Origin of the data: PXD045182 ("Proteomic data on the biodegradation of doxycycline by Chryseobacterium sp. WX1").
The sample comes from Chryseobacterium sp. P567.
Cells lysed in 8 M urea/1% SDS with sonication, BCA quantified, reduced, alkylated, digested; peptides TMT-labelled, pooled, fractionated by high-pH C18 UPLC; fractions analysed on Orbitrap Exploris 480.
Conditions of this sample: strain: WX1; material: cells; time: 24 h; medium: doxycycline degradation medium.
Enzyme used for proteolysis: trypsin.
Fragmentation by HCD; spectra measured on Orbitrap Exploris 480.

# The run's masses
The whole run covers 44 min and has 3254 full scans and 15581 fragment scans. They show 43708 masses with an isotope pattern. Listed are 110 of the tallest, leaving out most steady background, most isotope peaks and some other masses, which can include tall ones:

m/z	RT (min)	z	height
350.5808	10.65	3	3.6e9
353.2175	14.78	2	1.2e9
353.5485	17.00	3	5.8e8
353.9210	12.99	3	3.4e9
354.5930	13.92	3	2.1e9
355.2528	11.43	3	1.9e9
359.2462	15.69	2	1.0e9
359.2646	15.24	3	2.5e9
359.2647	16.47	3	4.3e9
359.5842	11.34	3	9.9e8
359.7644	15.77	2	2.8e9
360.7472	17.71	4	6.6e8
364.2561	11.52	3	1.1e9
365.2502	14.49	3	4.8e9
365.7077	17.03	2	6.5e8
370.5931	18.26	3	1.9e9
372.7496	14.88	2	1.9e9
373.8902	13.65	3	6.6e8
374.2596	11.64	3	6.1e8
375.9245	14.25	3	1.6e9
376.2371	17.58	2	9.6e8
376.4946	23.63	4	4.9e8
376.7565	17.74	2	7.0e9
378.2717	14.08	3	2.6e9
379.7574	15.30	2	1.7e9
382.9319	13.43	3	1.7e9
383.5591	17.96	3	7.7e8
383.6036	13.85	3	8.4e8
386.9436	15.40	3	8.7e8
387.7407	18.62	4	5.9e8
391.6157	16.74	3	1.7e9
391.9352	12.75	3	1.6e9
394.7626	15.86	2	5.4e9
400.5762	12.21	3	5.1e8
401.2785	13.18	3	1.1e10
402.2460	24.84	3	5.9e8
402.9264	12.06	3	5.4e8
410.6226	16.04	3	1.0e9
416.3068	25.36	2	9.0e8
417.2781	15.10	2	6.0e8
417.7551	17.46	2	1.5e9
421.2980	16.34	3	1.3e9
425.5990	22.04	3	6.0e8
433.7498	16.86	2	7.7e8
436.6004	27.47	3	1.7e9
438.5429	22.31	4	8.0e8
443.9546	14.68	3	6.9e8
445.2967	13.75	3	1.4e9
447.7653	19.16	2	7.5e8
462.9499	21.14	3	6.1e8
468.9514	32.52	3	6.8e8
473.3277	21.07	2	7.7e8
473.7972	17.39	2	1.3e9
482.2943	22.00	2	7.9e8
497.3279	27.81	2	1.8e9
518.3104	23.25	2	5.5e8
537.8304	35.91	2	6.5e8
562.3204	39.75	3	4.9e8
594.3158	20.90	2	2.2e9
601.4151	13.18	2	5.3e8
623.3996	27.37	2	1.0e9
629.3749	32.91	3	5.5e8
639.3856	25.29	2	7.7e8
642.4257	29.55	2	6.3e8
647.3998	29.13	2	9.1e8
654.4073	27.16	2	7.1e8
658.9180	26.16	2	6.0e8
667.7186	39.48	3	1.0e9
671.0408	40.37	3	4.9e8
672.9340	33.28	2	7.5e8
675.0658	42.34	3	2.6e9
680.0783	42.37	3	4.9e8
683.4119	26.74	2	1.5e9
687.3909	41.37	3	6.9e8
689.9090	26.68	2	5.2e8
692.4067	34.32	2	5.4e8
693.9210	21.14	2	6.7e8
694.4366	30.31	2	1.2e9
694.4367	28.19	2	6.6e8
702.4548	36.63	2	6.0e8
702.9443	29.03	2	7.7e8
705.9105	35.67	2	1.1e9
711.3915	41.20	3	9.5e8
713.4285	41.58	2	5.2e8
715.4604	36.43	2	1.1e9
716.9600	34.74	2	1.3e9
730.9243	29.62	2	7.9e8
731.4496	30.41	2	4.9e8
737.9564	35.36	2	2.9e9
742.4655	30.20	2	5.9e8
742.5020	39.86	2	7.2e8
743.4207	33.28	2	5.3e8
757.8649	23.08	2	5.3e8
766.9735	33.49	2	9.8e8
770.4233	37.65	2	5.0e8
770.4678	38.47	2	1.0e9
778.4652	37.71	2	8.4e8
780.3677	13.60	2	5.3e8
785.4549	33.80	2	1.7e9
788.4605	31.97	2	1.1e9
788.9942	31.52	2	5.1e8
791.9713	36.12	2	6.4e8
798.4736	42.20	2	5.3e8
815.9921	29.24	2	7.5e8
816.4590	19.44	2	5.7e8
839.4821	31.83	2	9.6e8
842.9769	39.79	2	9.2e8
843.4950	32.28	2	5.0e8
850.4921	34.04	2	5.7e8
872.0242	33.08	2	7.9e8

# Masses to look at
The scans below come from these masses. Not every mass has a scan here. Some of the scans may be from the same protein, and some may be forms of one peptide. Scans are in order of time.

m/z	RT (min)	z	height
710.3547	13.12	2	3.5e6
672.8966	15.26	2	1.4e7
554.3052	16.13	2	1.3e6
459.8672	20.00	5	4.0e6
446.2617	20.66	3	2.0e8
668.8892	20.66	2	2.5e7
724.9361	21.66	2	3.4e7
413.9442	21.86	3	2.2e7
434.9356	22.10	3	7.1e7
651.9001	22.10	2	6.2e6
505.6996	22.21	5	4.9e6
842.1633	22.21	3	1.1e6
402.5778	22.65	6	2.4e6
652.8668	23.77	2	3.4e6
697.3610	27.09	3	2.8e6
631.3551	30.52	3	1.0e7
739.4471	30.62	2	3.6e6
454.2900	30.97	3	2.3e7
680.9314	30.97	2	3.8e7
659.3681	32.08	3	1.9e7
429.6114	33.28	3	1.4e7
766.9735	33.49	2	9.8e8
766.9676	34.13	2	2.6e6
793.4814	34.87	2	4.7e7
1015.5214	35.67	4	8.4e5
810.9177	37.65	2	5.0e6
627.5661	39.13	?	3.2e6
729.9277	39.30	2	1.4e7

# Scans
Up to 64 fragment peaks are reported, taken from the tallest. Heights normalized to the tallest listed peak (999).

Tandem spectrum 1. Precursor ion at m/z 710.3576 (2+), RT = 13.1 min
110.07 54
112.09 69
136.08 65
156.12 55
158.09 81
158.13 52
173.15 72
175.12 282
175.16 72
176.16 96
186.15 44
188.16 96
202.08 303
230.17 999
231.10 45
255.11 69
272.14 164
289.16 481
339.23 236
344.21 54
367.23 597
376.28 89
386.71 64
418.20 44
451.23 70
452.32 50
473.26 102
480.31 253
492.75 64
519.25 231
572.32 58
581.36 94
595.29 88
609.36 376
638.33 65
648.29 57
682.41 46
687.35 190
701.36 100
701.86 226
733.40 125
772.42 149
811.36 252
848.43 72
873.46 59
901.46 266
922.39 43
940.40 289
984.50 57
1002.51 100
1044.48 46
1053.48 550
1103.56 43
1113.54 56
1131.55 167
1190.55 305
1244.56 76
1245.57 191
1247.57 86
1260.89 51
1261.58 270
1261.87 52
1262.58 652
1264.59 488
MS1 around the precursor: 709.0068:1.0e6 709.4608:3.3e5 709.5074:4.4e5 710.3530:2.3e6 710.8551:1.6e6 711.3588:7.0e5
Peptide call: (+229.16)-HIEYETENR, 0.99
From: Elongation factor Tu (tuf, A0A411DI46, Chryseobacterium indologenes)
Peaks accounted for: 230.17 -> tag ion; 367.23 -> b(1); 1053.48 -> y(8); 289.16 -> y(2); 609.36 -> b(3); 940.40 -> y(7); 175.12 -> y(1); 901.46 -> b(5); 480.31 -> b(2); 811.36 -> y(6); 339.23 -> a(1); 519.25 -> y(4); 1131.55 -> b(7); 272.14 -> y(2)-NH3; 772.42 -> b(4); 1002.51 -> b(6); 701.36 -> p-H2O^2; 581.36 -> a(3); 158.09 -> y(1)-NH3; 451.23 -> b(5)^2; 112.09 -> R-NH3 immonium; 136.08 -> Y immonium; 386.71 -> b(4)^2; 492.75 -> b(6)-H2O^2; 873.46 -> a(5); 984.50 -> b(6)-H2O; 648.29 -> y(5); 1113.54 -> b(7)-H2O; 110.07 -> H immonium; 452.32 -> a(2); 231.10 -> ET internal; 418.20 -> y(3); 1103.56 -> a(7); 922.39 -> y(7)-H2O

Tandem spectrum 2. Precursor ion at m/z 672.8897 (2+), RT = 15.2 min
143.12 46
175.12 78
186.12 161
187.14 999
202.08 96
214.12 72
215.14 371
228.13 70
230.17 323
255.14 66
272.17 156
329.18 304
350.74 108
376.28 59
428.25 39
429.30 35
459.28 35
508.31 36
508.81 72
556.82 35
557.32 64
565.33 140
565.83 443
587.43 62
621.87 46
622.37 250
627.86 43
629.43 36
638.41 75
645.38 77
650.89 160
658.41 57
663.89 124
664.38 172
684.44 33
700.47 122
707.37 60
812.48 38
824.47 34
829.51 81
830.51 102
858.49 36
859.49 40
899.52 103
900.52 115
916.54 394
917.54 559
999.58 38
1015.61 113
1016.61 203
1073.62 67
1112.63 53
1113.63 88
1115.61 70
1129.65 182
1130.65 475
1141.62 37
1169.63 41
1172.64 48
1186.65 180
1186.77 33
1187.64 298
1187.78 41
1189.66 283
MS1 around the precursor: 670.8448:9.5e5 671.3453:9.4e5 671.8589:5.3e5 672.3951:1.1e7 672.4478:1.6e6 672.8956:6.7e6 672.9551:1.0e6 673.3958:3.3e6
Peptide call: unknown

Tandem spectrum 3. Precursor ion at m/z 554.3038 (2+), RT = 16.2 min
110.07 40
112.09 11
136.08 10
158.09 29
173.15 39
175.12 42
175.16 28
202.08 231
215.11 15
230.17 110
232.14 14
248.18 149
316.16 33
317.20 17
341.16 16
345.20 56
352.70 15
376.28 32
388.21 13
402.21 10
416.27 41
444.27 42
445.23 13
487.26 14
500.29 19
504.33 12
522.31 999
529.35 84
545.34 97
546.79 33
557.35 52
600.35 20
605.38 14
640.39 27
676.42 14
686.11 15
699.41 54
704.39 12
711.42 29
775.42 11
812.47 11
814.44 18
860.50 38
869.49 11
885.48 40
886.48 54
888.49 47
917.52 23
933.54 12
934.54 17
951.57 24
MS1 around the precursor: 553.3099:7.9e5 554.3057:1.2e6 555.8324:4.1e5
Peptide call: (+229.16)-DVIM(+15.99)ATGR, 0.99
From: NADP-dependent malic enzyme (EU348_20275, A0A411DSP2, Chryseobacterium indologenes)
Peaks accounted for: 522.31 -> p-CH4SO^2; 230.17 -> tag ion; 529.35 -> a(3); 345.20 -> b(1); 699.41 -> y(7)-CH4SO; 557.35 -> b(3); 444.27 -> b(2); 175.12 -> y(1); 416.27 -> a(2); 316.16 -> y(3)-NH3; 711.42 -> b(5)-CH4SO; 158.09 -> y(1)-NH3; 640.39 -> b(4)-CH4SO; 600.35 -> y(6)-CH4SO; 317.20 -> a(1); 215.11 -> y(2)-NH3; 487.26 -> y(5)-CH4SO; 232.14 -> y(2); 704.39 -> b(4); 775.42 -> b(5); 112.09 -> R-NH3 immonium; 812.47 -> b(6)-CH4SO

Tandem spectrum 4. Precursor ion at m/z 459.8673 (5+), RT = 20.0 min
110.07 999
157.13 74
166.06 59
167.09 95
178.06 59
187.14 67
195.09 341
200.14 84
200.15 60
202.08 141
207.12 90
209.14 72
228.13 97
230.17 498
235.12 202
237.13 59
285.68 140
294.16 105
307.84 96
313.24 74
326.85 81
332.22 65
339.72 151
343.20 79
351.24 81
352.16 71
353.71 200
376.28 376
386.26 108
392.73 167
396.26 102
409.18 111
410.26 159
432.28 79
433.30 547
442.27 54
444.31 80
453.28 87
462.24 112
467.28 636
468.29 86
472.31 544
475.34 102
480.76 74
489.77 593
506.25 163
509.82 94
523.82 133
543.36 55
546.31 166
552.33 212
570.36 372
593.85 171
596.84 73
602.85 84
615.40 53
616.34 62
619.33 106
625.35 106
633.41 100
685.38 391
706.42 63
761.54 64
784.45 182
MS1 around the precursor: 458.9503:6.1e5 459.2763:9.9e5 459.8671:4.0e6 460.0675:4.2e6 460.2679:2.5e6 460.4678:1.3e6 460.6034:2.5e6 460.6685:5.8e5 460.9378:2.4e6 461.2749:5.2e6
Peptide call: NK(+229.16)PHLNIGTIGHVDHGK(+229.16), 0.99
From: Elongation factor Tu (tuf, A0A411DI46, Chryseobacterium indologenes)
Peaks accounted for: 110.07 -> H immonium; 467.28 -> b(6)^2; 489.77 -> y(7)^2; 433.30 -> y(2); 472.31 -> b(2); 230.17 -> tag ion; 685.38 -> y(4); 376.28 -> y(1); 570.36 -> y(3); 195.09 -> GH internal; 552.33 -> b(8)^2; 235.12 -> PH internal; 353.71 -> b(4)^2; 784.45 -> y(5); 593.85 -> b(9)-H2O^2; 392.73 -> y(5)^2; 546.31 -> y(8)^2; 410.26 -> b(5)^2; 285.68 -> y(3)^2; 523.82 -> b(7)^2; 462.24 -> PHLN internal; 409.18 -> GHVD internal; 625.35 -> y(10)^2; 294.16 -> GHV internal; 228.13 -> LN internal; 307.84 -> y(6)^3; 167.09 -> GH-CO internal; 207.12 -> PH-CO internal; 602.85 -> b(9)^2; 200.14 -> LN-CO internal; 326.85 -> y(7)^3; 444.31 -> a(2); 343.20 -> y(4)^2; 480.76 -> y(7)-H2O^2; 596.84 -> y(9)^2; 209.14 -> HV-CO internal; 352.16 -> HVD internal; 706.42 -> b(4); 616.34 -> y(10)-H2O^2; 237.13 -> HV internal

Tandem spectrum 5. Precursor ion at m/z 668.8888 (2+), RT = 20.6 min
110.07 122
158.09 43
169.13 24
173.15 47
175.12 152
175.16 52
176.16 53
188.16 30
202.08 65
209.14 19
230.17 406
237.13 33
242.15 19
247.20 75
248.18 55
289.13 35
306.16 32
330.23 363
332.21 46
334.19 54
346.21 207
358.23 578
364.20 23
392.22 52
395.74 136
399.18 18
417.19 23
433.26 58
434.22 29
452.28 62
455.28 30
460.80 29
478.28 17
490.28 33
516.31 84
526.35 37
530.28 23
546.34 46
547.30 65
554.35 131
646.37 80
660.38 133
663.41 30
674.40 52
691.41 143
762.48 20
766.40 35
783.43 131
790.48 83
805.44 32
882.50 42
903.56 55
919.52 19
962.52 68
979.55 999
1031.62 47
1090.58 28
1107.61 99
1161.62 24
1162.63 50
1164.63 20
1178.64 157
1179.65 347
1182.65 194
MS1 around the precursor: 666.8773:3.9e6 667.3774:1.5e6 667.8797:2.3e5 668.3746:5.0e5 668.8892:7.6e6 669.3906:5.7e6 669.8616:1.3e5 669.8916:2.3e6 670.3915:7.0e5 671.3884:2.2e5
Peptide call: (+229.16)-QPVHVLQMR, 0.99
From: NADP-dependent malic enzyme (EU348_20275, A0A411DSP2, Chryseobacterium indologenes)
Peaks accounted for: 979.55 -> y(8); 358.23 -> b(1); 230.17 -> tag ion; 330.23 -> a(1); 346.21 -> b(4)^2; 175.12 -> y(1); 691.41 -> b(4); 395.74 -> b(5)^2; 660.38 -> p-NH3^2; 554.35 -> b(3); 783.43 -> y(6); 110.07 -> H immonium; 516.31 -> b(7)^2; 790.48 -> b(5); 646.37 -> y(5); 962.52 -> y(8)-NH3; 547.30 -> y(4); 452.28 -> b(6)^2; 433.26 -> PVHV internal; 903.56 -> b(6); 334.19 -> PVH internal; 392.22 -> y(6)^2; 674.40 -> PVHVLQ internal; 1031.62 -> b(7); 546.34 -> PVHVL internal; 158.09 -> y(1)-NH3; 882.50 -> y(7); 526.35 -> a(3); 289.13 -> y(2)-NH3; 766.40 -> y(6)-NH3; 490.28 -> y(8)^2; 237.13 -> VH internal; 306.16 -> y(2); 663.41 -> a(4); 455.28 -> b(2); 434.22 -> y(3); 530.28 -> y(4)-NH3; 417.19 -> y(3)-NH3; 762.48 -> a(5); 242.15 -> LQ internal; 209.14 -> VH-CO internal; 478.28 -> HVLQ internal

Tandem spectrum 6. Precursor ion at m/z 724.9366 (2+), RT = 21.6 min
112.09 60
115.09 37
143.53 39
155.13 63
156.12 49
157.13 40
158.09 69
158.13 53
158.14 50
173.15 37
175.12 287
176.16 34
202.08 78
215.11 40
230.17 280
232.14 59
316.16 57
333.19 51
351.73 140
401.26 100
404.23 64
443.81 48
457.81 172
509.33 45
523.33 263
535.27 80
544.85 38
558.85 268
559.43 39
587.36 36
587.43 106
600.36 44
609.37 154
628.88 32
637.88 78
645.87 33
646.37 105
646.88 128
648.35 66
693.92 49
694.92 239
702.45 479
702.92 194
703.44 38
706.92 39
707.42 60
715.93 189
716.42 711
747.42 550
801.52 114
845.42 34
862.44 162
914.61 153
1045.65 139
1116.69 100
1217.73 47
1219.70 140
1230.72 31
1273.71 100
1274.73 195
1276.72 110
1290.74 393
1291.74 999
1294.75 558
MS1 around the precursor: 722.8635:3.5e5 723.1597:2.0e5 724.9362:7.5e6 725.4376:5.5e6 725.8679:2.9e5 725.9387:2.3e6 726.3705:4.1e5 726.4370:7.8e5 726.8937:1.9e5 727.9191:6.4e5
Relative to scan 3, this peptide measures about 341.27 Da heavier. Shared peaks include that scan's y(1) and y(2). Moved by the same mass: scan 3's b(4) to 1045.65 (b(5) here), b(5) to 1116.69 (b(6) here).
Peptide call: (+229.16)-K(+229.16)DVIMATGR, 0.99
From: NADP-dependent malic enzyme (EU348_20275, A0A411DSP2, Chryseobacterium indologenes)
Peaks accounted for: 716.42 -> p-NH3^2; 747.42 -> y(7); 702.45 -> b(2); 175.12 -> y(1); 230.17 -> tag ion; 558.85 -> b(6)^2; 523.33 -> b(5)^2; 715.93 -> p-H2O^2; 457.81 -> b(4)^2; 862.44 -> y(8); 609.37 -> b(7)^2; 914.61 -> b(4); 1045.65 -> b(5); 801.52 -> b(3); 587.43 -> b(1); 1116.69 -> b(6); 535.27 -> y(5); 637.88 -> b(8)^2; 158.09 -> y(1)-NH3; 648.35 -> y(6); 404.23 -> y(4); 112.09 -> R-NH3 immonium; 232.14 -> y(2); 316.16 -> y(3)-NH3; 333.19 -> y(3); 1217.73 -> b(7); 600.36 -> b(7)-H2O^2; 215.11 -> y(2)-NH3; 559.43 -> a(1); 845.42 -> y(8)-NH3; 628.88 -> b(8)-H2O^2

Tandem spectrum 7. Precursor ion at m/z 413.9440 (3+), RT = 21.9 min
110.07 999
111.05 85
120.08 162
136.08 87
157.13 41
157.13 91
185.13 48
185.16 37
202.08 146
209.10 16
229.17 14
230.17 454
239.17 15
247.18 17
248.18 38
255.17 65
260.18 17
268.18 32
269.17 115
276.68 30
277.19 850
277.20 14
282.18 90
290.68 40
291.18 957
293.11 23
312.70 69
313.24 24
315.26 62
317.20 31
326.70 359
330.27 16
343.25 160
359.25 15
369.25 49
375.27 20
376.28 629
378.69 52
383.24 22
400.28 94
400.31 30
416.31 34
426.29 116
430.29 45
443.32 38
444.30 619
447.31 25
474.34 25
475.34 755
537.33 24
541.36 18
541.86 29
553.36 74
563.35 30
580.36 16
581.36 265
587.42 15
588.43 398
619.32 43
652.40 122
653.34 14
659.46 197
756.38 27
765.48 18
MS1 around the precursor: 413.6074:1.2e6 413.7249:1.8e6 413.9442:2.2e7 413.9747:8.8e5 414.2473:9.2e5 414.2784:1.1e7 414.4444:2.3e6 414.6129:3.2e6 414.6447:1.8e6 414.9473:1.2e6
Peptide call: (+229.16)-ITHALVK(+229.16), 0.99
From: Methionine synthase (metH, A0AAJ1R061, Chryseobacterium gambrini)
Peaks accounted for: 110.07 -> H immonium; 291.18 -> b(3)^2; 475.34 -> y(2); 376.28 -> y(1); 444.30 -> b(2); 230.17 -> tag ion; 588.43 -> y(3); 326.70 -> b(4)^2; 581.36 -> b(3); 659.46 -> y(4); 343.25 -> b(1); 652.40 -> b(4); 426.29 -> b(2)-H2O; 157.13 -> AL-CO internal; 282.18 -> b(3)-H2O^2; 553.36 -> a(3); 315.26 -> a(1); 185.13 -> AL internal; 416.31 -> a(2); 563.35 -> b(3)-H2O; 383.24 -> b(5)^2; 765.48 -> b(5); 209.10 -> HA internal; 359.25 -> y(1)-NH3

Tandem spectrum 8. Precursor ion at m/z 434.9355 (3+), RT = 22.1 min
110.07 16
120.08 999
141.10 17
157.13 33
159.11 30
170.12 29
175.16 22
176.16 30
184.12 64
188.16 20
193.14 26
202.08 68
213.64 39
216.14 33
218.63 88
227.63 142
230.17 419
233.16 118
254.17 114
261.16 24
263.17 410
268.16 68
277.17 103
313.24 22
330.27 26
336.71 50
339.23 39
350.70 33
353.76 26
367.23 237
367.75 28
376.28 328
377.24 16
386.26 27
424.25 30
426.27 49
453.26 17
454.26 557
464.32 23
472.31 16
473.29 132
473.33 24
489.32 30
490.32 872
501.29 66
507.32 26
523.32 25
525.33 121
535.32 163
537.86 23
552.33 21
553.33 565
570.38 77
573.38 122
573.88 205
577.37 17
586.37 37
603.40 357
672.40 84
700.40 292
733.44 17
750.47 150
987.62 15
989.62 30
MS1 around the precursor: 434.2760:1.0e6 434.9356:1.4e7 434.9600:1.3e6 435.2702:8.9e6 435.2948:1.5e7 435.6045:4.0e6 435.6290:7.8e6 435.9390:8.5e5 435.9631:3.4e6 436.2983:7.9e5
Peptide call: (+229.16)-HSVFLNK(+229.16), 0.99
From: Class I SAM-dependent methyltransferase (EG352_21875, A0AAD0Z082, Chryseobacterium indologenes)
Peaks accounted for: 120.08 -> F immonium; 490.32 -> y(2); 553.33 -> b(3); 454.26 -> b(2); 230.17 -> tag ion; 603.40 -> y(3); 376.28 -> y(1); 700.40 -> b(4); 367.23 -> b(1); 535.32 -> b(3)-H2O; 750.47 -> y(4); 227.63 -> b(2)^2; 473.29 -> y(2)-NH3; 525.33 -> a(3); 233.16 -> FL-CO internal; 277.17 -> b(3)^2; 218.63 -> b(2)-H2O^2; 672.40 -> a(4); 268.16 -> b(3)-H2O^2; 184.12 -> b(1)^2; 426.27 -> a(2); 339.23 -> a(1); 586.37 -> y(3)-NH3; 350.70 -> b(4)^2; 261.16 -> FL internal; 733.44 -> y(4)-NH3; 472.31 -> y(2)-H2O; 110.07 -> H immonium

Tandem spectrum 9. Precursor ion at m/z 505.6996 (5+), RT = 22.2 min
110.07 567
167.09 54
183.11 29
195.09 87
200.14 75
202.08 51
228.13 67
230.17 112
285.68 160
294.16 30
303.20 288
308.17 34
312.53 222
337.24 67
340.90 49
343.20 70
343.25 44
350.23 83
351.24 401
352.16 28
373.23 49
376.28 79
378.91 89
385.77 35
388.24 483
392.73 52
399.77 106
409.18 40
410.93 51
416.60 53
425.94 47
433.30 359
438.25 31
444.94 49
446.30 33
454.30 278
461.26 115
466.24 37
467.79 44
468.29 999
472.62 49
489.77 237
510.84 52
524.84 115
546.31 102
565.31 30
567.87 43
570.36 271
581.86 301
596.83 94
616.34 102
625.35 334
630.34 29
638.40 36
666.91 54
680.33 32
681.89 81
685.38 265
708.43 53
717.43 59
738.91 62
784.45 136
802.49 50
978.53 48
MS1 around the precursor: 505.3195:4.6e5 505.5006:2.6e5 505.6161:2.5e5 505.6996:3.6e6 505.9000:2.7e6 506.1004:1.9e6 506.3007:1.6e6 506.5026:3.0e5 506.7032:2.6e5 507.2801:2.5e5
Against scan 4, this peptide measures about 229.16 Da heavier. The peaks in common include scan 4's y(4), y(4)^2, y(5), y(5)^2, y(7)^2, y(8)^2, y(9)^2 and y(10)^2. Shifted by that mass, divided by the ion's charge: scan 4's b(4)^2 to 468.29, b(5)^2 to 524.84, b(6)^2 to 581.86, b(7)^2 to 638.40, b(8)^2 to 666.91.
Peptide call: (+229.16)-NK(+229.16)PHLNIGTIGHVDHGK(+229.16), 0.99
From: Elongation factor Tu (tuf, A0A411DI46, Chryseobacterium indologenes)
Peaks accounted for: 468.29 -> b(4)^2; 110.07 -> H immonium; 388.24 -> b(6)^3; 351.24 -> b(2)^2; 433.30 -> y(2); 625.35 -> y(10)^2; 581.86 -> b(6)^2; 570.36 -> y(3); 685.38 -> y(4); 489.77 -> y(7)^2; 312.53 -> b(4)^3; 285.68 -> y(3)^2; 784.45 -> y(5); 524.84 -> b(5)^2; 461.26 -> y(6)^2; 230.17 -> tag ion; 399.77 -> b(3)^2; 616.34 -> y(10)-H2O^2; 546.31 -> y(8)^2; 596.83 -> y(9)^2; 195.09 -> GH internal; 350.23 -> b(5)^3; 681.89 -> y(11)^2; 376.28 -> y(1); 200.14 -> LN-CO internal; 343.20 -> y(4)^2; 228.13 -> LN internal; 738.91 -> y(12)^2; 717.43 -> b(9)^2; 167.09 -> GH-CO internal; 666.91 -> b(8)^2; 708.43 -> b(9)-H2O^2; 392.73 -> y(5)^2; 802.49 -> b(11)^2; 444.94 -> b(8)^3; 978.53 -> y(7); 425.94 -> b(7)^3; 409.18 -> GHVD internal; 638.40 -> b(7)^2; 308.17 -> IGH internal; 294.16 -> GHV internal; 352.16 -> HVD internal

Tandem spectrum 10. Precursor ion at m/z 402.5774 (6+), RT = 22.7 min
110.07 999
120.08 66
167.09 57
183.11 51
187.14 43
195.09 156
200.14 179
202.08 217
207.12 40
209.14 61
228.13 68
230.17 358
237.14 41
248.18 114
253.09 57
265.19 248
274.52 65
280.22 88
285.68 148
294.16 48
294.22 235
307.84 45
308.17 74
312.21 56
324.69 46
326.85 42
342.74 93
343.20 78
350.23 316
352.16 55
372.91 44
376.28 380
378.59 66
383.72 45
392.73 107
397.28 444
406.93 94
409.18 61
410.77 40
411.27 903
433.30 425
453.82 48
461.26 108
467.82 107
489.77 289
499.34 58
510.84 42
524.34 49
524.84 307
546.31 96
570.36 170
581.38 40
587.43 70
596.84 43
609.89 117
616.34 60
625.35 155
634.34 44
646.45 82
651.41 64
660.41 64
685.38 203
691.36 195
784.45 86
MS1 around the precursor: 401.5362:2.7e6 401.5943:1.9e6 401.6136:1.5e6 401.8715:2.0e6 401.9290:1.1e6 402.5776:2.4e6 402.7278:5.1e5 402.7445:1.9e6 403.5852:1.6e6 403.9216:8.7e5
Against scan 9, this peptide measures about 114.04 Da lighter. Shared peaks include that scan's y(4)^2, y(5), y(5)^2, y(6)^2, y(7)^2, y(8)^2, y(9)^2 and y(10)^2. Shifted by that mass, divided by the ion's charge: scan 9's b(2)^2 to 294.22 (b(1)^2 here), b(3)^2 to 342.74 (b(2)^2 here), b(4)^2 to 411.27 (b(3)^2 here), b(4)^3 to 274.52 (b(3)^3 here), b(5)^2 to 467.82 (b(4)^2 here).
Peptide call: (+229.16)-K(+229.16)PHLNIGTIGHVDHGK(+229.16), 0.99
From: Elongation factor Tu (tuf, A0A411DI46, Chryseobacterium indologenes)
Peaks accounted for: 110.07 -> H immonium; 411.27 -> b(3)^2; 433.30 -> y(2); 376.28 -> y(1); 230.17 -> tag ion; 350.23 -> b(5)^3; 524.84 -> b(5)^2; 489.77 -> y(7)^2; 294.22 -> b(1)^2; 685.38 -> y(4); 200.14 -> LN-CO internal; 570.36 -> y(3); 195.09 -> GH internal; 625.35 -> y(10)^2; 285.68 -> y(3)^2; 609.89 -> b(7)^2; 461.26 -> y(6)^2; 392.73 -> y(5)^2; 467.82 -> b(4)^2; 546.31 -> y(8)^2; 406.93 -> b(7)^3; 342.74 -> b(2)^2; 784.45 -> y(5); 343.20 -> y(4)^2; 587.43 -> b(1); 228.13 -> LN internal; 274.52 -> b(3)^3; 651.41 -> b(8)-H2O^2; 660.41 -> b(8)^2; 409.18 -> GHVD internal; 209.14 -> HV-CO internal; 616.34 -> y(10)-H2O^2; 167.09 -> GH-CO internal; 253.09 -> DH internal; 312.21 -> b(4)^3; 352.16 -> HVD internal; 294.16 -> GHV internal; 383.72 -> y(5)-H2O^2; 307.84 -> y(6)^3; 596.84 -> y(9)^2; 326.85 -> y(7)^3; 237.14 -> HV internal; 581.38 -> b(6)^2

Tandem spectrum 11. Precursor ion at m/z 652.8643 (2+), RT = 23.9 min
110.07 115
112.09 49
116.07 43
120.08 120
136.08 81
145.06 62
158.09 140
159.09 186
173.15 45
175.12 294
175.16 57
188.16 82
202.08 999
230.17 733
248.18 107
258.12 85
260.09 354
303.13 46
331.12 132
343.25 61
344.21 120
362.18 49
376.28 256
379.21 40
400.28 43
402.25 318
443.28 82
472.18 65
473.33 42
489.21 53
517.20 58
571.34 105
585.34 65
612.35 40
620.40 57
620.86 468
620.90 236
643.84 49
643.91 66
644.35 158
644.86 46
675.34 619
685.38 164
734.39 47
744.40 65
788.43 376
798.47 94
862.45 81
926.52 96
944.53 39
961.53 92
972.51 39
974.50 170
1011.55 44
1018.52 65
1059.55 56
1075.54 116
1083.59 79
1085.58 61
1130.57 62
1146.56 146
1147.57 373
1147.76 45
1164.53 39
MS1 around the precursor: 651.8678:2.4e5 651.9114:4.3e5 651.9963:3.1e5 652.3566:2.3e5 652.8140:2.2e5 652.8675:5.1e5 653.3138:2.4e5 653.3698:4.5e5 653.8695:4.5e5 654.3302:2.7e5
Peptide call: (+229.16)-NVQNLQFGR, 0.99
From: NADP-dependent malic enzyme (EU348_20275, A0A411DSP2, Chryseobacterium indologenes)
Peaks accounted for: 230.17 -> tag ion; 175.12 -> y(1); 685.38 -> b(4); 158.09 -> y(1)-NH3; 344.21 -> b(1); 120.08 -> F immonium; 571.34 -> b(3); 926.52 -> b(6); 798.47 -> b(5); 961.53 -> y(8); 443.28 -> b(2); 862.45 -> y(7); 112.09 -> R-NH3 immonium; 362.18 -> y(3)-NH3; 734.39 -> y(6); 379.21 -> y(3)

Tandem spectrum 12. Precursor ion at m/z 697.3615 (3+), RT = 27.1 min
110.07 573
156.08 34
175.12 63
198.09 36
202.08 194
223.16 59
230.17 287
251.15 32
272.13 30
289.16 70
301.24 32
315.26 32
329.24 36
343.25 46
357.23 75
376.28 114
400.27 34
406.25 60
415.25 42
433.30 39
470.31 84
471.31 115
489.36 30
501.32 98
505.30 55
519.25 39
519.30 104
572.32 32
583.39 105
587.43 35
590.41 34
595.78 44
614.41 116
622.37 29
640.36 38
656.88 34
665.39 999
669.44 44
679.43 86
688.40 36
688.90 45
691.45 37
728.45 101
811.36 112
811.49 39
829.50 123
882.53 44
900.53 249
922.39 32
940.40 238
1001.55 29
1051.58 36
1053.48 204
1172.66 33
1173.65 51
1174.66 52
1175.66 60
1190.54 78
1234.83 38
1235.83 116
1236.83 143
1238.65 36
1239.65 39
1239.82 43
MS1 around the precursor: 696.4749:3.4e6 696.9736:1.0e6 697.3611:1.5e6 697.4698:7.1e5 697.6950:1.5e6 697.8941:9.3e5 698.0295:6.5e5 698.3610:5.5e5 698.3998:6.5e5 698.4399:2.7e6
Relative to scan 1, this peptide measures about 670.36 Da heavier. Shared peaks include that scan's y(1), y(2), y(4), y(6), y(7) and y(8).
Peptide call: (+229.16)-GITINTAHIEYETENR, 0.98
From: Elongation factor Tu (tuf, A0A411DI46, Chryseobacterium indologenes)
Peaks accounted for: 110.07 -> H immonium; 230.17 -> tag ion; 900.53 -> b(7); 940.40 -> y(7); 1053.48 -> y(8); 829.50 -> b(6); 614.41 -> b(4); 811.36 -> y(6); 519.30 -> b(8)^2; 728.45 -> b(5); 501.32 -> b(3); 1190.54 -> y(9); 289.16 -> y(2); 175.12 -> y(1); 223.16 -> HI-CO internal; 595.78 -> y(9)^2; 882.53 -> b(7)-H2O; 811.49 -> b(6)-H2O; 519.25 -> y(4); 640.36 -> b(10)^2; 400.27 -> b(2); 251.15 -> HI internal; 922.39 -> y(7)-H2O; 272.13 -> y(2)-NH3

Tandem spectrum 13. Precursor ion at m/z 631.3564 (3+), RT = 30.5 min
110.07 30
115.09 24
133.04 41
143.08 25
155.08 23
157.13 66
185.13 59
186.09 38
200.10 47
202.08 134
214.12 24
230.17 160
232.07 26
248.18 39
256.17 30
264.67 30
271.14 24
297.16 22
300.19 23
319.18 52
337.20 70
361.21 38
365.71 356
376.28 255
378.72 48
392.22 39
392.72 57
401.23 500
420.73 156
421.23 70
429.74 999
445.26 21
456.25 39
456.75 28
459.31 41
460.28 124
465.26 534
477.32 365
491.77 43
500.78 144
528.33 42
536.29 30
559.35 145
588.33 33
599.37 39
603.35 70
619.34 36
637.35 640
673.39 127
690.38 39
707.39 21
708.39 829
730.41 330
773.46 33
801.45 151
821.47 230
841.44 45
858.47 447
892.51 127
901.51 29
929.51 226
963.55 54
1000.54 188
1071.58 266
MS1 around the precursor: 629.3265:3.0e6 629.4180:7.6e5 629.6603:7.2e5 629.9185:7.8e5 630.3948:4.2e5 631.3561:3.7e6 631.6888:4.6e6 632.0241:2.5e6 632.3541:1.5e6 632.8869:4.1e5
Peptide call: (+229.16)-MVVNGAGAAAIAC(+57.02)TK(+229.16), 0.99
From: NADP-dependent malic enzyme (EU348_20275, A0A411DSP2, Chryseobacterium indologenes)
Peaks accounted for: 708.39 -> y(4); 637.35 -> y(3); 858.47 -> b(7); 477.32 -> y(2); 730.41 -> b(5); 1071.58 -> b(10); 376.28 -> y(1); 821.47 -> y(5); 929.51 -> b(8); 1000.54 -> b(9); 230.17 -> tag ion; 801.45 -> b(6); 559.35 -> b(3); 673.39 -> b(4); 892.51 -> y(6); 460.28 -> b(2); 157.13 -> AI-CO internal; 185.13 -> AI internal; 963.55 -> y(7); 319.18 -> y(3)^2; 200.10 -> AGA internal; 841.44 -> b(7)-NH3; 133.04 -> C(cam) immonium; 459.31 -> y(2)-H2O; 690.38 -> y(4)-H2O; 361.21 -> b(1); 186.09 -> GAG internal; 619.34 -> y(3)-H2O; 773.46 -> a(6); 256.17 -> AAI internal; 901.51 -> a(8); 232.07 -> AC(+57.02) internal; 143.08 -> AA internal; 115.09 -> AA-CO internal; 214.12 -> VN internal; 271.14 -> VNG internal

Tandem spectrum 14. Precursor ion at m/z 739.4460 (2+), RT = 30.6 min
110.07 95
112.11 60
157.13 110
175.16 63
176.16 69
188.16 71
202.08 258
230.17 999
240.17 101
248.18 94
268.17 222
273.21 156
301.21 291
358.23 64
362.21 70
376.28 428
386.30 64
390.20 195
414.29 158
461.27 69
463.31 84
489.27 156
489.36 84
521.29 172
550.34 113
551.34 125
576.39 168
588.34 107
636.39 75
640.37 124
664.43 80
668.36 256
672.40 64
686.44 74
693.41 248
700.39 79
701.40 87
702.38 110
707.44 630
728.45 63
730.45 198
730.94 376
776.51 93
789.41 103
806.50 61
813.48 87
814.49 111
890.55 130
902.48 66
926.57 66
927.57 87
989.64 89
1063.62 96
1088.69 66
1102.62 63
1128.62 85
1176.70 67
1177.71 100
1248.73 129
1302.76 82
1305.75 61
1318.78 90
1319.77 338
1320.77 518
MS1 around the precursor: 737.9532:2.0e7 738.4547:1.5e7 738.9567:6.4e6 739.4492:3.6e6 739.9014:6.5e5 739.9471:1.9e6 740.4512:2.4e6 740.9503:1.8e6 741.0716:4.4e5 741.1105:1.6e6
Peptide call: (+229.16)-C(+57.02)VVNSISLK(+229.16), 0.99
From: Methionine synthase (metH, A0AAJ1R061, Chryseobacterium gambrini)
Peaks accounted for: 230.17 -> tag ion; 376.28 -> y(1); 730.45 -> p-H2O^2; 390.20 -> b(1); 576.39 -> y(3); 489.27 -> b(2); 890.55 -> y(6); 702.38 -> b(4); 588.34 -> b(3); 789.41 -> b(5); 776.51 -> y(5); 489.36 -> y(2); 362.21 -> a(1); 461.27 -> a(2); 1088.69 -> y(8)

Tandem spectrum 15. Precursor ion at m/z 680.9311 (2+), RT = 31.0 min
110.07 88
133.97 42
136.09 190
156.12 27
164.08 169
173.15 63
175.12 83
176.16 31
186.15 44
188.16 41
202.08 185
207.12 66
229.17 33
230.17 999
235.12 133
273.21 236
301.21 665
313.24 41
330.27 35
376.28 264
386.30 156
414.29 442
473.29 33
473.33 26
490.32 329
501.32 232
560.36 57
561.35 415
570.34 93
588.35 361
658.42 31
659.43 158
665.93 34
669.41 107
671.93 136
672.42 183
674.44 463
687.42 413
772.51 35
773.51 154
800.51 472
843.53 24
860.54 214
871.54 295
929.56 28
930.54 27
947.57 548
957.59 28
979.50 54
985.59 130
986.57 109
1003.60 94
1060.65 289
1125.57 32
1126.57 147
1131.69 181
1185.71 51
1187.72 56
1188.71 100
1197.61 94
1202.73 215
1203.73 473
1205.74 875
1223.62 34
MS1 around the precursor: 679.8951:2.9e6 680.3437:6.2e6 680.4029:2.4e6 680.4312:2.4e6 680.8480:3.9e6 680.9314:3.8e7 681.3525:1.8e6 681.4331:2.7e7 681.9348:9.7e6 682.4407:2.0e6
Peptide call: (+229.16)-AISSVLANK(+229.16), 0.99
From: Elongation factor Tu (tuf, A0A411DI46, Chryseobacterium indologenes)
Peaks accounted for: 230.17 -> tag ion; 301.21 -> b(1); 947.57 -> y(7); 800.51 -> b(6); 674.44 -> y(4); 414.29 -> b(2); 561.35 -> y(3); 687.42 -> b(5); 588.35 -> b(4); 490.32 -> y(2); 871.54 -> b(7); 1060.65 -> y(8); 376.28 -> y(1); 273.21 -> a(1); 501.32 -> b(3); 860.54 -> y(6); 672.42 -> p-NH3^2; 659.43 -> a(5); 386.30 -> a(2); 773.51 -> y(5); 671.93 -> p-H2O^2; 985.59 -> b(8); 669.41 -> b(5)-H2O; 570.34 -> b(4)-H2O; 560.36 -> a(4); 772.51 -> a(6); 473.29 -> y(2)-NH3; 929.56 -> y(7)-H2O; 957.59 -> a(8); 930.54 -> y(7)-NH3; 473.33 -> a(3)

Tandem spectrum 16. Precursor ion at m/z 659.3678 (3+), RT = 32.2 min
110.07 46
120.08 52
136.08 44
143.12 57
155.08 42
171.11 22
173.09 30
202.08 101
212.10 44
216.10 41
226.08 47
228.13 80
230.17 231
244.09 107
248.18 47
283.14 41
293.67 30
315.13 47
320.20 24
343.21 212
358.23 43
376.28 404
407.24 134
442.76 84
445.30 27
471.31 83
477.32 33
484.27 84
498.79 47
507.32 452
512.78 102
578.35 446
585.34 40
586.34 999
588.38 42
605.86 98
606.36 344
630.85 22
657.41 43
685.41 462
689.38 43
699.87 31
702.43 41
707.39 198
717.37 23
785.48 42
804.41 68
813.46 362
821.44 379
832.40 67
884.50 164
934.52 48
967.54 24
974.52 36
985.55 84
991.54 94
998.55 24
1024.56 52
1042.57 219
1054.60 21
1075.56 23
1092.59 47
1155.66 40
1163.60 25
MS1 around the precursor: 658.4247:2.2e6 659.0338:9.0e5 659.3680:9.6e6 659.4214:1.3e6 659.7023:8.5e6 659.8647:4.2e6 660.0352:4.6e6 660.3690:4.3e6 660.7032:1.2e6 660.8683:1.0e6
Peptide call: (+229.16)-GALDVQATGINEAMK(+229.16), 0.99
From: NADP-dependent malic enzyme (EU348_20275, A0A411DSP2, Chryseobacterium indologenes)
Peaks accounted for: 586.34 -> b(4); 685.41 -> b(5); 507.32 -> y(2); 578.35 -> y(3); 376.28 -> y(1); 821.44 -> y(5); 813.46 -> b(6); 230.17 -> tag ion; 1042.57 -> b(9); 707.39 -> y(4); 884.50 -> b(7); 244.09 -> NE internal; 991.54 -> y(7); 985.55 -> b(8); 471.31 -> b(3); 228.13 -> VQ internal; 804.41 -> y(5)-NH3; 143.12 -> GI-CO internal; 1024.56 -> b(9)-H2O; 934.52 -> y(6); 1092.59 -> y(8); 226.08 -> NE-H2O internal; 315.13 -> NEA internal; 657.41 -> a(5); 689.38 -> y(4)-H2O; 358.23 -> b(2); 155.08 -> AT-H2O internal; 216.10 -> NE-CO internal; 1155.66 -> b(10); 974.52 -> y(7)-NH3; 173.09 -> AT internal; 967.54 -> b(8)-H2O; 1075.56 -> y(8)-NH3; 171.11 -> GI internal

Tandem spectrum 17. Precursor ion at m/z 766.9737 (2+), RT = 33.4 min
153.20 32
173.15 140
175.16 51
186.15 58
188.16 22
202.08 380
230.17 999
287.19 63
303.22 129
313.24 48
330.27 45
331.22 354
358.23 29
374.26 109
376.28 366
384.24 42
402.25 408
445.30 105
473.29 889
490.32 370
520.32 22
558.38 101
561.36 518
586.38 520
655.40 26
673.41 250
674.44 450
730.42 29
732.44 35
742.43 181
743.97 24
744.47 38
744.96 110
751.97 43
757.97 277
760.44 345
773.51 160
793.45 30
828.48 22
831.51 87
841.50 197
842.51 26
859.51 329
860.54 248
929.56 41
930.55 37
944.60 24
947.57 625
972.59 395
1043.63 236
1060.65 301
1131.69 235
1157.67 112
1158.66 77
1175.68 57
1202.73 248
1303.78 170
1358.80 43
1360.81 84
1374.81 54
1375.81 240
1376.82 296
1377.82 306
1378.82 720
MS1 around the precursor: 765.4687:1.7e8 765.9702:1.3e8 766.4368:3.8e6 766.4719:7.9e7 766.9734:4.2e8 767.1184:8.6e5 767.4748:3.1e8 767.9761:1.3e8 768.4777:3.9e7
Against scan 15, the neutral mass is about 172.09 Da heavier. Recurring here: scan 15's y(1), y(2), y(3), y(4), y(5), y(6), y(7) and y(8). Shifted by that mass: scan 15's b(1) to 473.29 (b(3) here), b(2) to 586.38 (b(4) here), b(3) to 673.41 (b(5) here), b(4) to 760.44 (b(6) here), b(5) to 859.51 (b(7) here).
Peptide call: (+229.16)-TAAISSVLANK(+229.16), 0.99
From: Elongation factor Tu (tuf, A0A411DI46, Chryseobacterium indologenes)
Peaks accounted for: 230.17 -> tag ion; 473.29 -> b(3); 947.57 -> y(7); 586.38 -> b(4); 561.36 -> y(3); 674.44 -> y(4); 402.25 -> b(2); 972.59 -> b(8); 490.32 -> y(2); 376.28 -> y(1); 331.22 -> b(1); 760.44 -> b(6); 859.51 -> b(7); 1060.65 -> y(8); 757.97 -> p-H2O^2; 673.41 -> b(5); 1202.73 -> y(10); 860.54 -> y(6); 1043.63 -> b(9); 1131.69 -> y(9); 841.50 -> b(7)-H2O; 742.43 -> b(6)-H2O; 773.51 -> y(5); 303.22 -> a(1); 1157.67 -> b(10); 374.26 -> a(2); 445.30 -> a(3); 558.38 -> a(4); 831.51 -> a(7); 384.24 -> b(2)-H2O; 929.56 -> y(7)-H2O; 930.55 -> y(7)-NH3; 732.44 -> a(6); 655.40 -> b(5)-H2O; 944.60 -> a(8)

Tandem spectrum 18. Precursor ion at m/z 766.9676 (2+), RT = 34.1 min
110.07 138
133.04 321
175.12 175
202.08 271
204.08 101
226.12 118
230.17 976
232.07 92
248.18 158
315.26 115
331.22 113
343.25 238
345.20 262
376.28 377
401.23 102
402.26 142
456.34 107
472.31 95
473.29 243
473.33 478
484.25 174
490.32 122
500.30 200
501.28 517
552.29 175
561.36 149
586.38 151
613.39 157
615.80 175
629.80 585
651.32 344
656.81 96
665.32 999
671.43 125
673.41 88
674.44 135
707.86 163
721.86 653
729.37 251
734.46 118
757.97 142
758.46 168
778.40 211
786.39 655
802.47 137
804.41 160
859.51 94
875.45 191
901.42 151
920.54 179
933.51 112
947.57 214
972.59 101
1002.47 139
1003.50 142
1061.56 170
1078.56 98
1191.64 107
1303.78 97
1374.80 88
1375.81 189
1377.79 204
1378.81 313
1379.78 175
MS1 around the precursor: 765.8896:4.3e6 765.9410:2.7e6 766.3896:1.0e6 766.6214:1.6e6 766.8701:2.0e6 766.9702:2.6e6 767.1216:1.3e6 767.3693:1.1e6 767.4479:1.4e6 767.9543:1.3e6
The same precursor as scan 17. The peaks in common include that scan's b(5), b(7), b(8), y(1), y(2), y(3), y(4) and y(7).
Peptide call: (+229.16)-TAAISSVLANK(+229.16), 0.90
From: Elongation factor Tu (tuf, A0A411DI46, Chryseobacterium indologenes)
Peaks accounted for: 230.17 -> tag ion; 376.28 -> y(1); 473.29 -> b(3); 947.57 -> y(7); 758.46 -> p-NH3^2; 586.38 -> b(4); 561.36 -> y(3); 757.97 -> p-H2O^2; 402.26 -> b(2); 674.44 -> y(4); 490.32 -> y(2); 331.22 -> b(1); 972.59 -> b(8); 472.31 -> y(2)-H2O; 859.51 -> b(7); 673.41 -> b(5)

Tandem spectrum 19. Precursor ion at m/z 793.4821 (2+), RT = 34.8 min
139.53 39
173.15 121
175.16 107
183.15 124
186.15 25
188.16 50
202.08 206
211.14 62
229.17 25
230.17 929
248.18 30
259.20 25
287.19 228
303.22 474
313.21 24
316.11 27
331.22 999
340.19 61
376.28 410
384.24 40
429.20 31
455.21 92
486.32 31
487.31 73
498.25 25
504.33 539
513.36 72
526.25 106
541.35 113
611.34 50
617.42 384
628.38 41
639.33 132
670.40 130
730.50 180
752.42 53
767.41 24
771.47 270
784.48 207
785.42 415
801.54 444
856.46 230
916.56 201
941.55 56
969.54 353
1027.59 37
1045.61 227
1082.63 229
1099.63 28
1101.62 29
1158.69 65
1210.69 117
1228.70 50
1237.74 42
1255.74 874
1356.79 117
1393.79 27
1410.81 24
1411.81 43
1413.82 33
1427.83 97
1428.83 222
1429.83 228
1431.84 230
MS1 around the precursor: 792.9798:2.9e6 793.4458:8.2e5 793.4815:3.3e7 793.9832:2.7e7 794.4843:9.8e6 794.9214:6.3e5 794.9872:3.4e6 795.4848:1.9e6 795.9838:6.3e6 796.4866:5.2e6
Peptide call: (+229.16)-TPIEDALIQK(+229.16), 0.99
From: SnoaL-like domain-containing protein (EU348_09390, A0A411DM73, Chryseobacterium indologenes)
Peaks accounted for: 331.22 -> b(1); 230.17 -> tag ion; 1255.74 -> y(9); 504.33 -> y(2); 303.22 -> a(1); 801.54 -> y(5); 785.42 -> b(5); 376.28 -> y(1); 617.42 -> y(3); 969.54 -> b(7); 856.46 -> b(6); 1082.63 -> b(8); 1045.61 -> y(7); 784.48 -> p-H2O^2; 916.56 -> y(6); 730.50 -> y(4); 639.33 -> PIEDAL internal; 670.40 -> b(4); 183.15 -> PI-CO internal; 1210.69 -> b(9); 541.35 -> b(3); 526.25 -> PIEDA internal; 455.21 -> PIED internal; 487.31 -> y(2)-NH3; 513.36 -> a(3); 1158.69 -> y(8); 211.14 -> PI internal; 340.19 -> PIE internal; 941.55 -> a(7); 1237.74 -> y(9)-H2O; 628.38 -> y(9)^2; 1027.59 -> y(7)-H2O; 429.20 -> IEDA internal; 486.32 -> y(2)-H2O; 316.11 -> EDA internal; 767.41 -> b(5)-H2O

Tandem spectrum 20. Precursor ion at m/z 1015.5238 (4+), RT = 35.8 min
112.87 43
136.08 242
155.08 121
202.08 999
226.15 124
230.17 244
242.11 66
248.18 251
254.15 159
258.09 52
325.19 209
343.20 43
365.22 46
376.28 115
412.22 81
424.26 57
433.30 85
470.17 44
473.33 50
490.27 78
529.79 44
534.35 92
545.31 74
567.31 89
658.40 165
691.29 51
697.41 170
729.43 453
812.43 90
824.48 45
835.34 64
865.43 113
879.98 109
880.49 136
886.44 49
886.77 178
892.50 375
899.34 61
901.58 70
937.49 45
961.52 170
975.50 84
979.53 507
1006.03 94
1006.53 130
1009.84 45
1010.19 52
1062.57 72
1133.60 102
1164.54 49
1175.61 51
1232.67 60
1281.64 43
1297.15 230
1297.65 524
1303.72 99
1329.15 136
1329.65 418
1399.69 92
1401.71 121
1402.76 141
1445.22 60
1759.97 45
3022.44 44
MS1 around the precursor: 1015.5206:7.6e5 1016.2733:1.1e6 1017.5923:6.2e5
Peptide call: (+229.16)-DLSLAYSPGVAVPC(+57.02)M(+15.99)EIHDK(+229.16)PETVYDYTGK(+229.16), 0.99
From: NADP-dependent malic enzyme (EU348_20275, A0A411DSP2, Chryseobacterium indologenes)
Peaks accounted for: 1297.65 -> y(18)-CH4SO^2 M+1; 979.53 -> b(7); 729.43 -> b(5); 1329.65 -> y(18)^2 M+1; 892.50 -> b(6); 230.17 -> tag ion; 136.08 -> Y immonium; 1297.15 -> y(18)-CH4SO^2; 325.19 -> PGVA internal; 961.52 -> b(7)-H2O; 697.41 -> y(4); 658.40 -> b(4); 254.15 -> PGV internal; 880.49 -> y(11)^2 M+1; 1329.15 -> y(18)^2; 1006.53 -> y(13)^2 M+1; 155.08 -> PG internal; 1401.71 -> y(10); 376.28 -> y(1); 879.98 -> y(11)^2; 1133.60 -> b(9); 1303.72 -> b(11); 1006.03 -> y(13)^2; 534.35 -> y(3); 812.43 -> y(5); 433.30 -> y(2); 975.50 -> y(6); 545.31 -> b(3); 1062.57 -> y(14)^2; 242.11 -> SPG internal; 1232.67 -> b(10); 424.26 -> PGVAV internal; 258.09 -> PC(+57.02) internal; 1175.61 -> y(8); 886.44 -> y(18)^3; 937.49 -> y(12)^2

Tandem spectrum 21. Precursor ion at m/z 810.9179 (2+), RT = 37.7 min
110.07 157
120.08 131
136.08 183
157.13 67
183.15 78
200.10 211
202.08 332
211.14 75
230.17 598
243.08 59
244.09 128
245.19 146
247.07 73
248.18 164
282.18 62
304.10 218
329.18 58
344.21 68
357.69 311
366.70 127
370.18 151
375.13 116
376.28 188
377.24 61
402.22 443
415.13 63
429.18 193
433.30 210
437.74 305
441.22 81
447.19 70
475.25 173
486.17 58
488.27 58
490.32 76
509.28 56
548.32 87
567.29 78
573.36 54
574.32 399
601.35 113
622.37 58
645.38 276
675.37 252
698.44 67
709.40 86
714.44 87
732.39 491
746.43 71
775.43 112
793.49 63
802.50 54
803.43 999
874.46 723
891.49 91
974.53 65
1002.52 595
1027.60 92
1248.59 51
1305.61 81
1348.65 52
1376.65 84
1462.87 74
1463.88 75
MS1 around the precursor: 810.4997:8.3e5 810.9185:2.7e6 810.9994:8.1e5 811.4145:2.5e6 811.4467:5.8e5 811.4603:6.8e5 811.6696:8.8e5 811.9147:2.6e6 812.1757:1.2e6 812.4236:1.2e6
Peptide call: (+229.16)-NMVTGAAQMDGAIL, 0.99
From: Elongation factor Tu (tuf, A0A411DI46, Chryseobacterium indologenes)
Peaks accounted for: 803.43 -> b(6); 874.46 -> b(7); 230.17 -> tag ion; 1002.52 -> b(8); 732.39 -> b(5); 574.32 -> b(3); 675.37 -> b(4); 304.10 -> MDG internal; 200.10 -> GAA internal; 475.25 -> b(2); 245.19 -> y(2); 244.09 -> DGA internal; 375.13 -> QMD internal; 775.43 -> a(6); 1376.65 -> b(12); 1305.61 -> b(11); 344.21 -> b(1); 974.53 -> a(8); 488.27 -> y(5); 329.18 -> VTGA internal; 1348.65 -> a(12); 1248.59 -> b(10)

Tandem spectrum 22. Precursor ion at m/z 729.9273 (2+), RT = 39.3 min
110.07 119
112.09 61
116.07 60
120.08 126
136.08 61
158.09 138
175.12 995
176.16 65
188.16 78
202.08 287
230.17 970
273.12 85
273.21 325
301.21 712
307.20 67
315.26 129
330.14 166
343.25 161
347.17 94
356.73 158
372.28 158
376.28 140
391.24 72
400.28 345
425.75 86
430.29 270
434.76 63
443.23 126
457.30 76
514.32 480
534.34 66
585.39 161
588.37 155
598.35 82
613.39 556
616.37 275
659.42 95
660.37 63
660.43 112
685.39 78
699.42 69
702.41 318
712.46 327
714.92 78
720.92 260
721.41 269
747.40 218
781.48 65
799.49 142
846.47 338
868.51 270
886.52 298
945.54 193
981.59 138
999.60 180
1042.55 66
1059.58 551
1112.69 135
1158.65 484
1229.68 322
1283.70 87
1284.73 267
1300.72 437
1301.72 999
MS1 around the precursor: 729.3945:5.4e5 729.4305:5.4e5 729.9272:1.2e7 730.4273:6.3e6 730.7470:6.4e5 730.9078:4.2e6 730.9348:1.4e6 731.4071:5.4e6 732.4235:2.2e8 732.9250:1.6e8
Peptide call: (+229.16)-AVNVVSSLLGDR, 0.99
From: Methionine synthase (metH, A0AAJ1R061, Chryseobacterium gambrini)
Peaks accounted for: 175.12 -> y(1); 230.17 -> tag ion; 301.21 -> b(1); 613.39 -> b(4); 1059.58 -> y(10); 1158.65 -> y(11); 514.32 -> b(3); 400.28 -> b(2); 846.47 -> y(8); 712.46 -> b(5); 273.21 -> a(1); 886.52 -> b(7); 868.51 -> b(7)-H2O; 721.41 -> p-NH3^2; 1284.73 -> b(11); 720.92 -> p-H2O^2; 747.40 -> y(7); 945.54 -> y(9); 999.60 -> b(8); 330.14 -> y(3)-NH3; 585.39 -> a(4); 372.28 -> a(2); 799.49 -> b(6); 981.59 -> b(8)-H2O; 158.09 -> y(1)-NH3; 1112.69 -> b(9); 443.23 -> y(4)-NH3; 347.17 -> y(3); 273.12 -> y(2)-NH3; 1042.55 -> y(10)-NH3; 781.48 -> b(6)-H2O; 660.37 -> y(6); 112.09 -> R-NH3 immonium

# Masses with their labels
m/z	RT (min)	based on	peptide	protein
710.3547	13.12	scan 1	(+229.16)-HIEYETENR	tuf
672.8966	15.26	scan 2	unassigned	-
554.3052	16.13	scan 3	(+229.16)-DVIM(+15.99)ATGR	NADP-dependent malic enzyme (A0A411DSP2)
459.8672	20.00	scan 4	NK(+229.16)PHLNIGTIGHVDHGK(+229.16)	tuf
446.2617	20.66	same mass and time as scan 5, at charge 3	(+229.16)-QPVHVLQMR	NADP-dependent malic enzyme (A0A411DSP2)
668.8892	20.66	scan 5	(+229.16)-QPVHVLQMR	NADP-dependent malic enzyme (A0A411DSP2)
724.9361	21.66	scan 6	(+229.16)-K(+229.16)DVIMATGR	NADP-dependent malic enzyme (A0A411DSP2)
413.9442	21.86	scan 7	(+229.16)-ITHALVK(+229.16)	metH
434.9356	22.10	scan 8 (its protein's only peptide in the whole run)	(+229.16)-HSVFLNK(+229.16)	Class I SAM-dependent methyltransferase (A0AAD0Z082) (rests on one peptide)
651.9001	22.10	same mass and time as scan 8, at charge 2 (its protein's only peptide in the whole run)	(+229.16)-HSVFLNK(+229.16)	Class I SAM-dependent methyltransferase (A0AAD0Z082) (rests on one peptide)
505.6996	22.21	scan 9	(+229.16)-NK(+229.16)PHLNIGTIGHVDHGK(+229.16)	tuf
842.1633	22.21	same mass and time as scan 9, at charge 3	(+229.16)-NK(+229.16)PHLNIGTIGHVDHGK(+229.16)	tuf
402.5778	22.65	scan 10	(+229.16)-K(+229.16)PHLNIGTIGHVDHGK(+229.16)	tuf
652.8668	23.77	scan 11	(+229.16)-NVQNLQFGR	NADP-dependent malic enzyme (A0A411DSP2)
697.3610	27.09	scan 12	(+229.16)-GITINTAHIEYETENR	tuf
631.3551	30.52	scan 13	(+229.16)-MVVNGAGAAAIAC(+57.02)TK(+229.16)	NADP-dependent malic enzyme (A0A411DSP2)
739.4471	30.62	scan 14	(+229.16)-C(+57.02)VVNSISLK(+229.16)	metH
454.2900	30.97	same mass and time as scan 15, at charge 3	(+229.16)-AISSVLANK(+229.16)	tuf
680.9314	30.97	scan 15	(+229.16)-AISSVLANK(+229.16)	tuf
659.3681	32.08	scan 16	(+229.16)-GALDVQATGINEAMK(+229.16)	NADP-dependent malic enzyme (A0A411DSP2)
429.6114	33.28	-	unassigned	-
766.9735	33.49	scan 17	(+229.16)-TAAISSVLANK(+229.16)	tuf
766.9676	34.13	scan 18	(+229.16)-TAAISSVLANK(+229.16)	tuf
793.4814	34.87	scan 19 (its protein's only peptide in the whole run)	(+229.16)-TPIEDALIQK(+229.16)	SnoaL-like domain-containing protein (A0A411DM73) (rests on one peptide)
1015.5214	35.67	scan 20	(+229.16)-DLSLAYSPGVAVPC(+57.02)M(+15.99)EIHDK(+229.16)PETVYDYTGK(+229.16)	NADP-dependent malic enzyme (A0A411DSP2)
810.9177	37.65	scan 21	(+229.16)-NMVTGAAQMDGAIL	tuf
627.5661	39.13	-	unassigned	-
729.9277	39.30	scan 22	(+229.16)-AVNVVSSLLGDR	metH

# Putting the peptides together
- Scans 1, 4, 9, 10, 12, 15, 17, 18 and 21: 7 peptides of Elongation factor Tu (tuf, A0A411DI46, Chryseobacterium indologenes). These scans cover residues 9-25, 29-39, 60-75 and 91-104 of its 395 residues.
- Scans 3, 5, 6, 11, 13, 16 and 20: 7 peptides of NADP-dependent malic enzyme (EU348_20275, A0A411DSP2, Chryseobacterium indologenes). These scans cover residues 41-70, 197-211, 308-316, 335-349, 373-381 and 730-738 of its 761 residues.
- Scans 7, 14 and 22: 3 peptides of Methionine synthase (metH, A0AAJ1R061, Chryseobacterium gambrini). These scans cover residues 116-124, 324-330 and 525-536 of its 886 residues.